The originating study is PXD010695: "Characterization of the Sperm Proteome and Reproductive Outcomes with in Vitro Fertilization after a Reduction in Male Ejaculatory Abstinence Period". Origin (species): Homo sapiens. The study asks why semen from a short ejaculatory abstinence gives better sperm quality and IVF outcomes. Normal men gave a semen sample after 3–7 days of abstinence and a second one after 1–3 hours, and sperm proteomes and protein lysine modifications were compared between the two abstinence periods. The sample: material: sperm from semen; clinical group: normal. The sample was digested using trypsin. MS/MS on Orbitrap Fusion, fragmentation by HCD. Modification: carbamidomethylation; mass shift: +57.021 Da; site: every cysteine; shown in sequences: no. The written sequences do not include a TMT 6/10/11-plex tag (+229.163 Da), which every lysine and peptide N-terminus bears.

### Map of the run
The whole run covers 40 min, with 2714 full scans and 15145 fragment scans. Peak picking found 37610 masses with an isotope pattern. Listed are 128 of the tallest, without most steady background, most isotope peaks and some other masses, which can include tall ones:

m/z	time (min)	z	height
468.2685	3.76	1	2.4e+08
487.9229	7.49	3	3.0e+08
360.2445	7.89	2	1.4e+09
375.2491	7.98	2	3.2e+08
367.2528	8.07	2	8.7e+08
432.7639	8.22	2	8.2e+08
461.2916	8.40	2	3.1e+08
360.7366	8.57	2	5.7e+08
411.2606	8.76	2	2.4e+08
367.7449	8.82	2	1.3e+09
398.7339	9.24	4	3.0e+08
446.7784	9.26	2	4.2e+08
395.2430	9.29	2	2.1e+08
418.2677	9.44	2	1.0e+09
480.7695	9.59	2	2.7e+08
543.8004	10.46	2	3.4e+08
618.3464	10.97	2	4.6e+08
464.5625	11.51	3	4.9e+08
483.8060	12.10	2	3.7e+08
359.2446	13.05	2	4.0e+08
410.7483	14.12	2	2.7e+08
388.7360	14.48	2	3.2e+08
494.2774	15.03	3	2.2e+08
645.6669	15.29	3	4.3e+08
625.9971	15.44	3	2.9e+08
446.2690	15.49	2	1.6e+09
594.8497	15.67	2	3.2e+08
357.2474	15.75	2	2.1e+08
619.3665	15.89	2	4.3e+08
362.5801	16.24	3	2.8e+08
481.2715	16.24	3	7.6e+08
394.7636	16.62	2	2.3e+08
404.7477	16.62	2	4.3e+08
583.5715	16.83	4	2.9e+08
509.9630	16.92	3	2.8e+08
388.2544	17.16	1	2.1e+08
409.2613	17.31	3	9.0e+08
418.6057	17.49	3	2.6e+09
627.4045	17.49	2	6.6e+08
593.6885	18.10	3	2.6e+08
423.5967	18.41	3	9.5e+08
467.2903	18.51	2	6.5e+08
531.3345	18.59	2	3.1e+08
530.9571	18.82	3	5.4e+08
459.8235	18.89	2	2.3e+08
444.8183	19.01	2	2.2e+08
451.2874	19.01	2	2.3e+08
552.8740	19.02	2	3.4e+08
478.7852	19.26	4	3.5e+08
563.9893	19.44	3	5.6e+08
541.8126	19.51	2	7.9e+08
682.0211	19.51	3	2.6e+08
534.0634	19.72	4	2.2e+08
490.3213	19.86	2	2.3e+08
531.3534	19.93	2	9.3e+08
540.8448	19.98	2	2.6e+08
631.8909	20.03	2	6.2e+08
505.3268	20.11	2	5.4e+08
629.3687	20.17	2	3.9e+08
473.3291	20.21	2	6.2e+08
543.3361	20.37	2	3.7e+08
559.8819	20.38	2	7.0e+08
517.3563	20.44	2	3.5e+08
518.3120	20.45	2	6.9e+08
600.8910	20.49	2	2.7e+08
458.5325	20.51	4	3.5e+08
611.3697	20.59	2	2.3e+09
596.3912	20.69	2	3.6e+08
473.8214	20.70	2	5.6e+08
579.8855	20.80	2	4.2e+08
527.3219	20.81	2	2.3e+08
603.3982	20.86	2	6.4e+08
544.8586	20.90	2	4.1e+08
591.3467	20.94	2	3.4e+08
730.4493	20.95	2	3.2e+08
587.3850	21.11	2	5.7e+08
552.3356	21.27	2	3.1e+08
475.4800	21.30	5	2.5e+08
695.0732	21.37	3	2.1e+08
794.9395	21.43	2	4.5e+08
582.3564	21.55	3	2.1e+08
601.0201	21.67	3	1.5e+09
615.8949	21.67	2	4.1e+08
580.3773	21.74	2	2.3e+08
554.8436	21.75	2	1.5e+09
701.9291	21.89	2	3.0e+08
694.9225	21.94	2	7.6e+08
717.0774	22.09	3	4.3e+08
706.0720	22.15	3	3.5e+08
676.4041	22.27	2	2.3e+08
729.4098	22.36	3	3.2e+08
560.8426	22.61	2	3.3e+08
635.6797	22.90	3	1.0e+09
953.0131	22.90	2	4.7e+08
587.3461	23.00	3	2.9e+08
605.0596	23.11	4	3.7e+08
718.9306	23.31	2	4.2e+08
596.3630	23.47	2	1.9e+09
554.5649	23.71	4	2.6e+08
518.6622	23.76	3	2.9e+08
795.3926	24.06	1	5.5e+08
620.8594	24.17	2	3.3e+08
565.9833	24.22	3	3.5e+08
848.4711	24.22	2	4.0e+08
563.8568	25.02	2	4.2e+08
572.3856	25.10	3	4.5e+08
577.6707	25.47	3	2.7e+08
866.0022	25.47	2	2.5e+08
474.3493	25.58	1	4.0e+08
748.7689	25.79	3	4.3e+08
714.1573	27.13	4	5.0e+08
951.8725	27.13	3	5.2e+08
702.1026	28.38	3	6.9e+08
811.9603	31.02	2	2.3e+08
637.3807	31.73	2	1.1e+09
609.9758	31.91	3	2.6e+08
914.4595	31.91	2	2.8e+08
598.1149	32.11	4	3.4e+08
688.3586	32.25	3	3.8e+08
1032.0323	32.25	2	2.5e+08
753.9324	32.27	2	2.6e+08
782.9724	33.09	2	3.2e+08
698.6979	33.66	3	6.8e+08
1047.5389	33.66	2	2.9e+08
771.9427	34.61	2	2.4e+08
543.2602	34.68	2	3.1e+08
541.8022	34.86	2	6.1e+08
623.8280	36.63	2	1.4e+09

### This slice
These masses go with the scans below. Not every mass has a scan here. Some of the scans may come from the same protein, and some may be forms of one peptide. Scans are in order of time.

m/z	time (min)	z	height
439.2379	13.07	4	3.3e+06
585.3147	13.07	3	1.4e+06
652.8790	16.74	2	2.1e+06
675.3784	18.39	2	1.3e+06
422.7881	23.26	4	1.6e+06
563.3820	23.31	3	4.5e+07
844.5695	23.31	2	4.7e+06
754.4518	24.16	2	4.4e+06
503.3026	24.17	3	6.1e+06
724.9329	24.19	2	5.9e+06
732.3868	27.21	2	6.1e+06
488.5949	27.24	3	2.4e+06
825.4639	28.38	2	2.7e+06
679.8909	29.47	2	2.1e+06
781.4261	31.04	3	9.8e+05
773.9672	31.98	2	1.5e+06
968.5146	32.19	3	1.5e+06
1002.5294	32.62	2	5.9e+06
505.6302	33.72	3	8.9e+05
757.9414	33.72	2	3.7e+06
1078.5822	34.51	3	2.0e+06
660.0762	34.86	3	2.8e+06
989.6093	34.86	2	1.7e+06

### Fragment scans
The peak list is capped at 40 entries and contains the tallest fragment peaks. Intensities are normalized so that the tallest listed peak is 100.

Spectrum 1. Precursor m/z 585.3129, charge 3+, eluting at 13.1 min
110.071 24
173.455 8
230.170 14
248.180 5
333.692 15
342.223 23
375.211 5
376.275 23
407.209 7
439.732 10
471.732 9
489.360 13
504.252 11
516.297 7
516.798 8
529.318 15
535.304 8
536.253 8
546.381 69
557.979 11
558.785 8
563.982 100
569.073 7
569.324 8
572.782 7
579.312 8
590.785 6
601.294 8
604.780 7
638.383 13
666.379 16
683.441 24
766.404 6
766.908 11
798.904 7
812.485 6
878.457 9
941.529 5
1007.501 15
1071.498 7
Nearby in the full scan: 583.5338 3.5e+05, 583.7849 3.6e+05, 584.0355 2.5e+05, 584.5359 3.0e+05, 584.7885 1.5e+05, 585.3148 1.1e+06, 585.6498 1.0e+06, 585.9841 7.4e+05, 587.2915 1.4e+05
Peptide call: IGEHM[+15.9949]EEHGIK
Confidence: 0.90
Ion assignments:
- 110.071: immonium H
- 230.170: intact tag
- 333.692: b4++
- 342.223: y4++
- 376.275: y1
- 407.209: b5++
- 471.732: b6++
- 489.360: y2
- 529.318: b3
- 536.253: b7++
- 546.381: y3
- 563.982: precursor-CH4SO+++
- 579.312: precursor-H2O+++
- 604.780: b8++
- 638.383: a4
- 666.379: b4
- 683.441: y4
- 812.485: y5
- 878.457: b6-CH4SO
- 941.529: y6
- 1007.501: b7-CH4SO
- 1071.498: b7

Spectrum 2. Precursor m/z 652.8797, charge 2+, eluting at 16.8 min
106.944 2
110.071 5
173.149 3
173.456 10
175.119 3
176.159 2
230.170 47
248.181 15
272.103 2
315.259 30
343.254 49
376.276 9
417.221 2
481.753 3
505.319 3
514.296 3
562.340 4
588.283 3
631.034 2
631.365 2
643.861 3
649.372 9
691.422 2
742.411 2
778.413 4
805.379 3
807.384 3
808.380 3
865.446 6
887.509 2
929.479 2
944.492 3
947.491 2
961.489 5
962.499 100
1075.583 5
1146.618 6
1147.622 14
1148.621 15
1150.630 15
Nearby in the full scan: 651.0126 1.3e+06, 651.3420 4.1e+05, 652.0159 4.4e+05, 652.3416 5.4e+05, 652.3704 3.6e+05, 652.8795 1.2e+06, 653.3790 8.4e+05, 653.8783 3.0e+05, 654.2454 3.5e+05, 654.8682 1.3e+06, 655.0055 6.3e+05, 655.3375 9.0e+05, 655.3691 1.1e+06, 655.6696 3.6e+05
Peptide call: IPSESGEK
Confidence: 0.99
Ion assignments:
- 230.170: intact tag
- 315.259: a1
- 343.254: b1
- 376.276: y1
- 481.753: y7++
- 505.319: y2
- 562.340: y3
- 631.365: y4-H2O
- 649.372: y4
- 778.413: y5
- 865.446: y6
- 929.479: b7
- 944.492: y7-H2O
- 962.499: y7

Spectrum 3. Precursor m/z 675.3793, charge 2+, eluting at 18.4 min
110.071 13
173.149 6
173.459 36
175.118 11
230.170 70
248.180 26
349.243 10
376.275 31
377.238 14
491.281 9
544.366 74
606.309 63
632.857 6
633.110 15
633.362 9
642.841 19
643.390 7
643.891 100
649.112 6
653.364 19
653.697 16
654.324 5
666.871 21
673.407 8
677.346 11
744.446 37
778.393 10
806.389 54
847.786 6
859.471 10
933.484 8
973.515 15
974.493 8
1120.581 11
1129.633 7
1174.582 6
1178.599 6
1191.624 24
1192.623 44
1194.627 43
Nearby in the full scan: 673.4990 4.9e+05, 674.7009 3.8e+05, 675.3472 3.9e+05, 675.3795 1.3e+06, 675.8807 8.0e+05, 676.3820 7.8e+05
Peptide call: FNDAEPAK
Confidence: 0.99
Ion assignments:
- 230.170: intact tag
- 349.243: a1
- 376.275: y1
- 377.238: b1
- 491.281: b2
- 544.366: y3
- 606.309: b3
- 673.407: y4
- 677.346: b4
- 744.446: y5
- 778.393: a5
- 806.389: b5
- 859.471: y6
- 973.515: y7

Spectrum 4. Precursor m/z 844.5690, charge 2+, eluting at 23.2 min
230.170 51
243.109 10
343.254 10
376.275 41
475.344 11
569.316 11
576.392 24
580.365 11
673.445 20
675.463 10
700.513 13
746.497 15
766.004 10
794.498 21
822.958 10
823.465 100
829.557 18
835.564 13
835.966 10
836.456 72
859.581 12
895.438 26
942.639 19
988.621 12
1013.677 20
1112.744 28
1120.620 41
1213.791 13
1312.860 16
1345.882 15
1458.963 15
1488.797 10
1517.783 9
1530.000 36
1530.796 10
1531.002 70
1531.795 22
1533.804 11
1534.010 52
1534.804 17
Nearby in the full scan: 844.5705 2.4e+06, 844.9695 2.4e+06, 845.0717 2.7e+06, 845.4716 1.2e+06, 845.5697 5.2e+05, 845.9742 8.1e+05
Peptide call: IKEIAVTVK
Confidence: 0.99
Ion assignments:
- 230.170: intact tag
- 343.254: b1
- 376.275: y1
- 475.344: y2
- 576.392: y3
- 673.445: y8++
- 675.463: y4
- 700.513: b2
- 746.497: y5
- 829.557: b3
- 835.564: precursor-H2O++
- 859.581: y6
- 942.639: b4
- 988.621: y7
- 1013.677: b5
- 1112.744: b6
- 1213.791: b7
- 1312.860: b8
- 1345.882: y8

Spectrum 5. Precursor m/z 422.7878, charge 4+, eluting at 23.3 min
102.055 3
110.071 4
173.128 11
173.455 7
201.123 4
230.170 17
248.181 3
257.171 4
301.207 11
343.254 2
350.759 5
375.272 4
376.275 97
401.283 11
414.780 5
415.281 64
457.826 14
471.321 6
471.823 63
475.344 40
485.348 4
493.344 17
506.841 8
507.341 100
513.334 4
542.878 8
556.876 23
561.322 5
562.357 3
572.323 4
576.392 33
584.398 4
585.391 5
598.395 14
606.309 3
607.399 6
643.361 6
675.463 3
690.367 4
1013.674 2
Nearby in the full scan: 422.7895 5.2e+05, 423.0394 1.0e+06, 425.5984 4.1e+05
Same neutral mass as scan 4, in a different charge state and at about the same time. Recurring here: scan 4's b1, b5, y1, y2, y3 and y4.
Peptide call: IKEIAVTVK
Confidence: 0.99
Ion assignments:
- 102.055: immonium E
- 173.128: VT-CO internal
- 201.123: VT internal
- 230.170: intact tag
- 343.254: b1
- 350.759: b2++
- 376.275: y1
- 415.281: b3++
- 471.823: b4++
- 475.344: y2
- 507.341: b5++
- 556.876: b6++
- 576.392: y3
- 598.395: b7-H2O++
- 607.399: b7++
- 675.463: y4
- 1013.674: b5

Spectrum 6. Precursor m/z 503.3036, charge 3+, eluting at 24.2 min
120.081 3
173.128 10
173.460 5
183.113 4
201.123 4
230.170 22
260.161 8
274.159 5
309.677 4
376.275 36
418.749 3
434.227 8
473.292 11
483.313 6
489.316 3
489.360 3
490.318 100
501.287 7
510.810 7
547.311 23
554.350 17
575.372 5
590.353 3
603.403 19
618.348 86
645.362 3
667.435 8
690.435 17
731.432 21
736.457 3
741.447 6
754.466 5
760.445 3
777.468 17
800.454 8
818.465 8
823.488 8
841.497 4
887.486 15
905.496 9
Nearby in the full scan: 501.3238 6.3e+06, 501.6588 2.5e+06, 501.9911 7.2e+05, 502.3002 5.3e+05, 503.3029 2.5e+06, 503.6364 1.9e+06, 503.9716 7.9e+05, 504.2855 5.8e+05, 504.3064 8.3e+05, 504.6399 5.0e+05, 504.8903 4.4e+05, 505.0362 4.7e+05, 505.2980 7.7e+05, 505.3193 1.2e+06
Peptide call: M[+15.9949]GLALSSLNK
Confidence: 0.99
Ion assignments:
- 173.128: LS-CO internal
- 183.113: LS-H2O internal
- 201.123: LS internal
- 230.170: intact tag
- 376.275: y1
- 434.227: b2
- 473.292: y2-NH3
- 483.313: b3-CH4SO
- 490.318: y2
- 547.311: b3
- 554.350: b4-CH4SO
- 590.353: a4
- 603.403: y3
- 618.348: b4
- 667.435: b5-CH4SO
- 690.435: y4
- 731.432: b5
- 754.466: b6-CH4SO
- 760.445: y5-NH3
- 777.468: y5
- 800.454: b6-H2O
- 818.465: b6
- 841.497: b7-CH4SO
- 887.486: b7-H2O
- 905.496: b7

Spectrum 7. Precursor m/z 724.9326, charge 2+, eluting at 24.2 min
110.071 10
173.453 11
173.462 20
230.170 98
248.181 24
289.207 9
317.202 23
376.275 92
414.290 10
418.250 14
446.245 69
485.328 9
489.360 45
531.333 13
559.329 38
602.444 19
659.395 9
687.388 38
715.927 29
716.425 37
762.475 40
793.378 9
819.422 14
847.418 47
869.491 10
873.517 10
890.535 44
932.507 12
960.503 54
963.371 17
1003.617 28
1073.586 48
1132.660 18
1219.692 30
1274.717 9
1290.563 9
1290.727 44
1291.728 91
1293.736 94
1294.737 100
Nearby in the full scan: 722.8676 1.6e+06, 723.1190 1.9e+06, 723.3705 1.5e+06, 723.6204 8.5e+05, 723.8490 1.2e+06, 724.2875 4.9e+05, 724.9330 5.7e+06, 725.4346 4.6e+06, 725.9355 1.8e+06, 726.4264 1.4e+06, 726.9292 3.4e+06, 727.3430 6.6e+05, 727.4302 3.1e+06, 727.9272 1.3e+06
Peptide call: SEIQCIIK
Confidence: 0.99
Ion assignments:
- 230.170: intact tag
- 289.207: a1
- 317.202: b1
- 376.275: y1
- 418.250: a2
- 446.245: b2
- 489.360: y2
- 531.333: a3
- 559.329: b3
- 602.444: y3
- 659.395: a4
- 687.388: b4
- 715.927: precursor-H2O++
- 716.425: precursor-NH3++
- 762.475: y4
- 819.422: a5
- 847.418: b5
- 890.535: y5
- 932.507: a6
- 960.503: b6
- 1003.617: y6
- 1073.586: b7
- 1132.660: y7

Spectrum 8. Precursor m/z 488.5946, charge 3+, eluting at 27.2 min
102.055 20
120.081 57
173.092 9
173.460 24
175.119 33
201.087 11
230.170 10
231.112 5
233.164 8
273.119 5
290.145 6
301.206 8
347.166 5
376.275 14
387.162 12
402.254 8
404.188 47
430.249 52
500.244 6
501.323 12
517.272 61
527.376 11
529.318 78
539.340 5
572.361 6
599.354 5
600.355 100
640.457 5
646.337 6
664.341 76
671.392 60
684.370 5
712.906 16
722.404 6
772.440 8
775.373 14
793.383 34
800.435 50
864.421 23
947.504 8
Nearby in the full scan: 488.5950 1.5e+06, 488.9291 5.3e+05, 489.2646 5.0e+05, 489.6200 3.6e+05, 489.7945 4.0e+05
Peptide call: AEVAAEFLNDR
Confidence: 0.99
Ion assignments:
- 102.055: immonium E
- 120.081: immonium F
- 173.092: AE-CO internal
- 175.119: y1
- 201.087: AE internal
- 230.170: intact tag
- 273.119: y2-NH3
- 290.145: y2
- 301.206: b1
- 387.162: y3-NH3
- 402.254: a2
- 404.188: y3
- 430.249: b2
- 500.244: y4-NH3
- 501.323: a3
- 517.272: y4
- 529.318: b3
- 572.361: a4
- 600.355: b4
- 664.341: y5
- 671.392: b5
- 772.440: a6
- 775.373: y6-H2O
- 793.383: y6
- 800.435: b6
- 864.421: y7
- 947.504: b7

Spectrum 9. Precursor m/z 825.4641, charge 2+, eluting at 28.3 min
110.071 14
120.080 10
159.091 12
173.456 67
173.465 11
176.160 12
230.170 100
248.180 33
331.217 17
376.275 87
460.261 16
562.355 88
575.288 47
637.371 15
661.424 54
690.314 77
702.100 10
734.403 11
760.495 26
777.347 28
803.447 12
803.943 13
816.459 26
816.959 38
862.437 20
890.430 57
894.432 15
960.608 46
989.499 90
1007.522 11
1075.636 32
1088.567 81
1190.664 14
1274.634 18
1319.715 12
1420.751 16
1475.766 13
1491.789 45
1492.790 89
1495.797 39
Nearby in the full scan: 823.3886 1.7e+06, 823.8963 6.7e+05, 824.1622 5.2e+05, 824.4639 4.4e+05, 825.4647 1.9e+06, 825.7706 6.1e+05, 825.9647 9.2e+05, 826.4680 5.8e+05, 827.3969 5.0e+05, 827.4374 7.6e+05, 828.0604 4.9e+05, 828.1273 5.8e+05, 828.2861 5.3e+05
Peptide call: TEDDSLVVWK
Confidence: 0.99
Ion assignments:
- 159.091: immonium W
- 230.170: intact tag
- 331.217: b1
- 376.275: y1
- 460.261: b2
- 562.355: y2
- 575.288: b3
- 661.424: y3
- 690.314: b4
- 760.495: y4
- 777.347: b5
- 816.459: precursor-H2O++
- 816.959: precursor-H2O++ isotope
- 862.437: a6
- 890.430: b6
- 960.608: y6
- 989.499: b7
- 1075.636: y7
- 1088.567: b8
- 1190.664: y8
- 1319.715: y9

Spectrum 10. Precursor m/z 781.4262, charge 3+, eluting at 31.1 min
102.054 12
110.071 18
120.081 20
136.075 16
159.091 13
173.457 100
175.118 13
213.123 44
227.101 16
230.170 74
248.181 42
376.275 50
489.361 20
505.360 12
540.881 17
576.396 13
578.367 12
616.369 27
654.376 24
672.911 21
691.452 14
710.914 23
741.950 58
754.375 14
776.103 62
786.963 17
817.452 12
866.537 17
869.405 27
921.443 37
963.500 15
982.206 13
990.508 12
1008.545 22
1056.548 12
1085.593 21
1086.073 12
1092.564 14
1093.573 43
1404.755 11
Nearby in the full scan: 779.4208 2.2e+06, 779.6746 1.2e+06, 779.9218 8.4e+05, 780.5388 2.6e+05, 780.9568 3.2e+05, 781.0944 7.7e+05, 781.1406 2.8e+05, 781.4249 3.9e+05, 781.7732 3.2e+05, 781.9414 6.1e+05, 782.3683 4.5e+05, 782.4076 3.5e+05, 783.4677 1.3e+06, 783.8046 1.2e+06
Peptide call: WYEIEKIPTTFENGR as its M+1 isotope
Confidence: 0.65
Ion assignments:
- 102.054: immonium E
- 120.081: immonium F
- 136.075: immonium Y
- 159.091: immonium W
- 175.118: y1
- 230.170: intact tag
- 654.376: b6++
- 710.914: b7++
- 817.452: y12++
- 921.443: y8
- 963.500: y14++

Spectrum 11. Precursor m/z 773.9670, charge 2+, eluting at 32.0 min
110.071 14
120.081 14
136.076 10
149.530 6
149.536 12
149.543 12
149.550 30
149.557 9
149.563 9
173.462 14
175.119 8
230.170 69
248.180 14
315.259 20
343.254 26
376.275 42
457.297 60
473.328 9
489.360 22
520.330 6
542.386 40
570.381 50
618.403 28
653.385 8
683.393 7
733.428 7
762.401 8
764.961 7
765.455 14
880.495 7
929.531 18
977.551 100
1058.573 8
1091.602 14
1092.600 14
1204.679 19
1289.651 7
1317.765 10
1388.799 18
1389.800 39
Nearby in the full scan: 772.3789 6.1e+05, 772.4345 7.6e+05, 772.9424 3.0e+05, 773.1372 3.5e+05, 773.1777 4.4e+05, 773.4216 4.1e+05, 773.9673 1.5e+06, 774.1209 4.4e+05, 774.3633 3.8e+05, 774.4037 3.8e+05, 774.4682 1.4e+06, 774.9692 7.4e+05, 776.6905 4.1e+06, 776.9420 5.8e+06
Peptide call: INIPFDELK
Confidence: 0.99
Ion assignments:
- 120.081: immonium F
- 230.170: intact tag
- 315.259: a1
- 343.254: b1
- 376.275: y1
- 457.297: b2
- 489.360: y2
- 542.386: a3
- 570.381: b3
- 618.403: y3
- 733.428: y4
- 764.961: precursor-H2O++
- 765.455: precursor-NH3++
- 880.495: y5
- 929.531: b6
- 977.551: y6
- 1058.573: b7
- 1204.679: y8

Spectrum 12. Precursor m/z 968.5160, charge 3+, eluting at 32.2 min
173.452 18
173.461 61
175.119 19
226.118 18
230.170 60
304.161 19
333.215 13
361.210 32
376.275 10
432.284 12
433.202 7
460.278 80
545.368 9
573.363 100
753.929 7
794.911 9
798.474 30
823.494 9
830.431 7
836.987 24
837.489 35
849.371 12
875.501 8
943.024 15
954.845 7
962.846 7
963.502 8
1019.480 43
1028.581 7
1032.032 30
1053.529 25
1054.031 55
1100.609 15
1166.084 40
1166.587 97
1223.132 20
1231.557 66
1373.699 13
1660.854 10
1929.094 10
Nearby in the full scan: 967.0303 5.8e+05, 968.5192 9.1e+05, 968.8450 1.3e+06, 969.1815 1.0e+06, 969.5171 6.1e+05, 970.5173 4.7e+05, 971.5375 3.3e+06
Peptide call: MVIPQPAFMAKPDAVWTEEER
Confidence: 0.99
Ion assignments:
- 175.119: y1
- 226.118: PQ internal
- 230.170: intact tag
- 304.161: y2
- 333.215: a1
- 361.210: b1
- 432.284: a2
- 433.202: y3
- 460.278: b2
- 545.368: a3
- 573.363: b3
- 794.911: y11++
- 798.474: b5
- 830.431: y12++
- 836.987: b11++
- 837.489: b11++ isotope
- 849.371: y6
- 875.501: PAFMAK internal
- 943.024: b13++
- 1019.480: y8
- 1053.529: y16++
- 1054.031: y16++ isotope
- 1166.084: y18++
- 1166.587: y18++ isotope
- 1231.557: y10

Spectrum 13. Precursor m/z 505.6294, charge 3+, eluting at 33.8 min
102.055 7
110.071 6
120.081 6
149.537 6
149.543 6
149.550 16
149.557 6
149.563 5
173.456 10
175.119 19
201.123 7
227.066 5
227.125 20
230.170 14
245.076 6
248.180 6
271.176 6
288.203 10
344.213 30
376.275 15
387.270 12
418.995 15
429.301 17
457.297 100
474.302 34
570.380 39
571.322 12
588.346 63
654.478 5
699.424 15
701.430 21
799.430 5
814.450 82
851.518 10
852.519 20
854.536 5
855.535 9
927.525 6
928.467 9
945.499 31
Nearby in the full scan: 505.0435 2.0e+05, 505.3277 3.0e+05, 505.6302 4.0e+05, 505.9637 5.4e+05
Peptide call: NIIEDLNSVIR
Confidence: 0.99
Ion assignments:
- 102.055: immonium E
- 175.119: y1
- 227.066: ED-H2O internal
- 230.170: intact tag
- 245.076: ED internal
- 271.176: y2-NH3
- 288.203: y2
- 344.213: b1
- 387.270: y3
- 429.301: a2
- 457.297: b2
- 474.302: y4
- 570.380: b3
- 571.322: y5-NH3
- 588.346: y5
- 699.424: b4
- 701.430: y6
- 799.430: y7-NH3
- 814.450: b5
- 927.525: b6
- 928.467: y8-NH3
- 945.499: y8

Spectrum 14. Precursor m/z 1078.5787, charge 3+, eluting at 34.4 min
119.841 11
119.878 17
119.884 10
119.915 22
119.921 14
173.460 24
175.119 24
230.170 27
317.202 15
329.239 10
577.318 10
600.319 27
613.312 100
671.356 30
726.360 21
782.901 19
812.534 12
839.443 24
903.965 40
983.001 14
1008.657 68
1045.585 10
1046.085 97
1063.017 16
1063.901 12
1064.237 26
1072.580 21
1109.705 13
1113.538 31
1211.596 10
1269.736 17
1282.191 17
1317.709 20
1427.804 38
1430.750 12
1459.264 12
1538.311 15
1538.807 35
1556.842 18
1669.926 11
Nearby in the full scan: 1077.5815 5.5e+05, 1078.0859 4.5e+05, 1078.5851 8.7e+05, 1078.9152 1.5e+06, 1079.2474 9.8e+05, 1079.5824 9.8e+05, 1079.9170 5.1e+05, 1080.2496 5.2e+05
Peptide call: SGPEAPWRDPELLEGTCTPVQLVALIR
Confidence: 0.99
Ion assignments:
- 175.119: y1
- 230.170: intact tag
- 317.202: b1
- 600.319: b4
- 613.312: b9++
- 671.356: b5
- 726.360: b11++
- 782.901: b12++
- 812.534: y7
- 839.443: b13++
- 903.965: b14++
- 983.001: b16++
- 1008.657: y9
- 1063.017: b17++
- 1072.580: precursor-H2O+++
- 1109.705: y10
- 1113.538: b18++
- 1211.596: b20++
- 1269.736: y11
- 1282.191: y22++
- 1317.709: y23++
- 1427.804: y13
- 1430.750: y25++
- 1459.264: y26++
- 1556.842: y14
- 1669.926: y15

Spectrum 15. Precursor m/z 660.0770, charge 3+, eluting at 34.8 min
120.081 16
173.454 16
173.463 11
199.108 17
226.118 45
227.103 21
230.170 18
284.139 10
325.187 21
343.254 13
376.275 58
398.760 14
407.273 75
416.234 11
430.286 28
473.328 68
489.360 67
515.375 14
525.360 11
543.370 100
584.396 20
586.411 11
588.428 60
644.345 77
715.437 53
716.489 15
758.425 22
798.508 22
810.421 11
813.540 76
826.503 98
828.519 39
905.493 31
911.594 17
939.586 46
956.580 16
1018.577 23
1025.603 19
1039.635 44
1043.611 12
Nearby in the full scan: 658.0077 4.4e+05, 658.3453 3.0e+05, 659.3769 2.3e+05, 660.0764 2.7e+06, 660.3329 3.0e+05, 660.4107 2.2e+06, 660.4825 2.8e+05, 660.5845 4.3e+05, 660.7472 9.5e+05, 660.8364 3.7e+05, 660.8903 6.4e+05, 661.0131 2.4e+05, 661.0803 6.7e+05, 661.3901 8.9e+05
Peptide call: ISIPWIPEPQVIK
Confidence: 0.99
Ion assignments:
- 199.108: PE-CO internal
- 226.118: PQ internal
- 227.103: PE internal
- 230.170: intact tag
- 284.139: PW internal
- 325.187: PQV internal
- 343.254: b1
- 376.275: y1
- 398.760: y5-NH3++
- 407.273: y5++
- 430.286: b2
- 489.360: y2
- 515.375: a3
- 525.360: b3-H2O
- 543.370: b3
- 588.428: y3
- 716.489: y4
- 798.508: a5
- 813.540: y5
- 826.503: b5
- 911.594: a6
- 939.586: b6
- 1039.635: y7

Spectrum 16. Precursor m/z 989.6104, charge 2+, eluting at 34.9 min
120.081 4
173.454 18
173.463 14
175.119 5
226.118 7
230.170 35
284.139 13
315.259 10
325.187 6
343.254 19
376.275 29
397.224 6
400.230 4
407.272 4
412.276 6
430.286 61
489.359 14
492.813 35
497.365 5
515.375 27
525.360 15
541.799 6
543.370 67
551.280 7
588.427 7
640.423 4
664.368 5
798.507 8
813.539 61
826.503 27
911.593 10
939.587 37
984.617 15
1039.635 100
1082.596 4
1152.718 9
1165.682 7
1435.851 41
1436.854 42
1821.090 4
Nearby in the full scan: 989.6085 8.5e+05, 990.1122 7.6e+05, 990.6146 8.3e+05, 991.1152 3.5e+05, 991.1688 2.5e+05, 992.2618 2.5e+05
Same neutral mass as scan 15, in a different charge state and at about the same time. Shared peaks include scan 15's b3, b5, b6, y1, y2, y3, y5 and y7.
Peptide call: ISIPWIPEPQVIK
Confidence: 0.99
Ion assignments:
- 226.118: PQ internal
- 230.170: intact tag
- 284.139: PW internal
- 315.259: a1
- 325.187: PQV internal
- 343.254: b1
- 376.275: y1
- 397.224: IPW internal
- 412.276: b2-H2O
- 430.286: b2
- 489.359: y2
- 515.375: a3
- 525.360: b3-H2O
- 543.370: b3
- 551.280: PEPQV internal
- 588.427: y3
- 640.423: b4
- 664.368: PEPQVI internal
- 798.507: a5
- 813.539: y5
- 826.503: b5
- 911.593: a6
- 939.587: b6
- 1039.635: y7
- 1152.718: y8
- 1165.682: b8
- 1435.851: y10
- 1436.854: y10 isotope

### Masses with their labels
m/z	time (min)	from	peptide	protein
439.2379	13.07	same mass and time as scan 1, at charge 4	IGEHM[+15.9949]EEHGIK	TXNRD1
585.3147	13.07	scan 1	IGEHM[+15.9949]EEHGIK	TXNRD1
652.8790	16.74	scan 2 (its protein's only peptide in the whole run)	IPSESGEK	OSBP2 (rests on one peptide)
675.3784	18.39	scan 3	FNDAEPAK	CFAP47
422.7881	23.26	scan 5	IKEIAVTVK	CCT7
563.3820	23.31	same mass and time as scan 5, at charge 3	IKEIAVTVK	CCT7
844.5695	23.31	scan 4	IKEIAVTVK	CCT7
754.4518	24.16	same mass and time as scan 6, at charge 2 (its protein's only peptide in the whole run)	M[+15.9949]GLALSSLNK	SGTA (rests on one peptide)
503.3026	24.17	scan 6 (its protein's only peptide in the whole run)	M[+15.9949]GLALSSLNK	SGTA (rests on one peptide)
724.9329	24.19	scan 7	SEIQCIIK	CFAP47
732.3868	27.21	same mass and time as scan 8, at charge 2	AEVAAEFLNDR	UBA3
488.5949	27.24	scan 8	AEVAAEFLNDR	UBA3
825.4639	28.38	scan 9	TEDDSLVVWK	NEK9
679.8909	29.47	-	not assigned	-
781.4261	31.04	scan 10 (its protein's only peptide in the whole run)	WYEIEKIPTTFENGR as its M+1 isotope (uncertain)	APOD, if the peptide is right (rests on one peptide)
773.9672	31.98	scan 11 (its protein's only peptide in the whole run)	INIPFDELK	ALG11 (rests on one peptide)
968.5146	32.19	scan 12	MVIPQPAFMAKPDAVWTEEER	CFAP43
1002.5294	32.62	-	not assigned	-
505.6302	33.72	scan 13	NIIEDLNSVIR	CFAP43
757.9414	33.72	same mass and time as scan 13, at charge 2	NIIEDLNSVIR	CFAP43
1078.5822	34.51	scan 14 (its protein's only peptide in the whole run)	SGPEAPWRDPELLEGTCTPVQLVALIR	MINPP1 (rests on one peptide)
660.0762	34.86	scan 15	ISIPWIPEPQVIK	CFAP47
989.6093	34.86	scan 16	ISIPWIPEPQVIK	CFAP47

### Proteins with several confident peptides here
- Scans 3, 7, 15 and 16: 3 peptides of Cilia- and flagella-associated protein 47 (CFAP47, Q6ZTR5). These scans cover residues 430-437, 1476-1483 and 2255-2267 of its 3187 residues.
- Scans 12 and 13: 2 peptides of Cilia- and flagella-associated protein 43 (CFAP43, Q8NDM7). These scans cover residues 1138-1158 and 1467-1477 of its 1665 residues.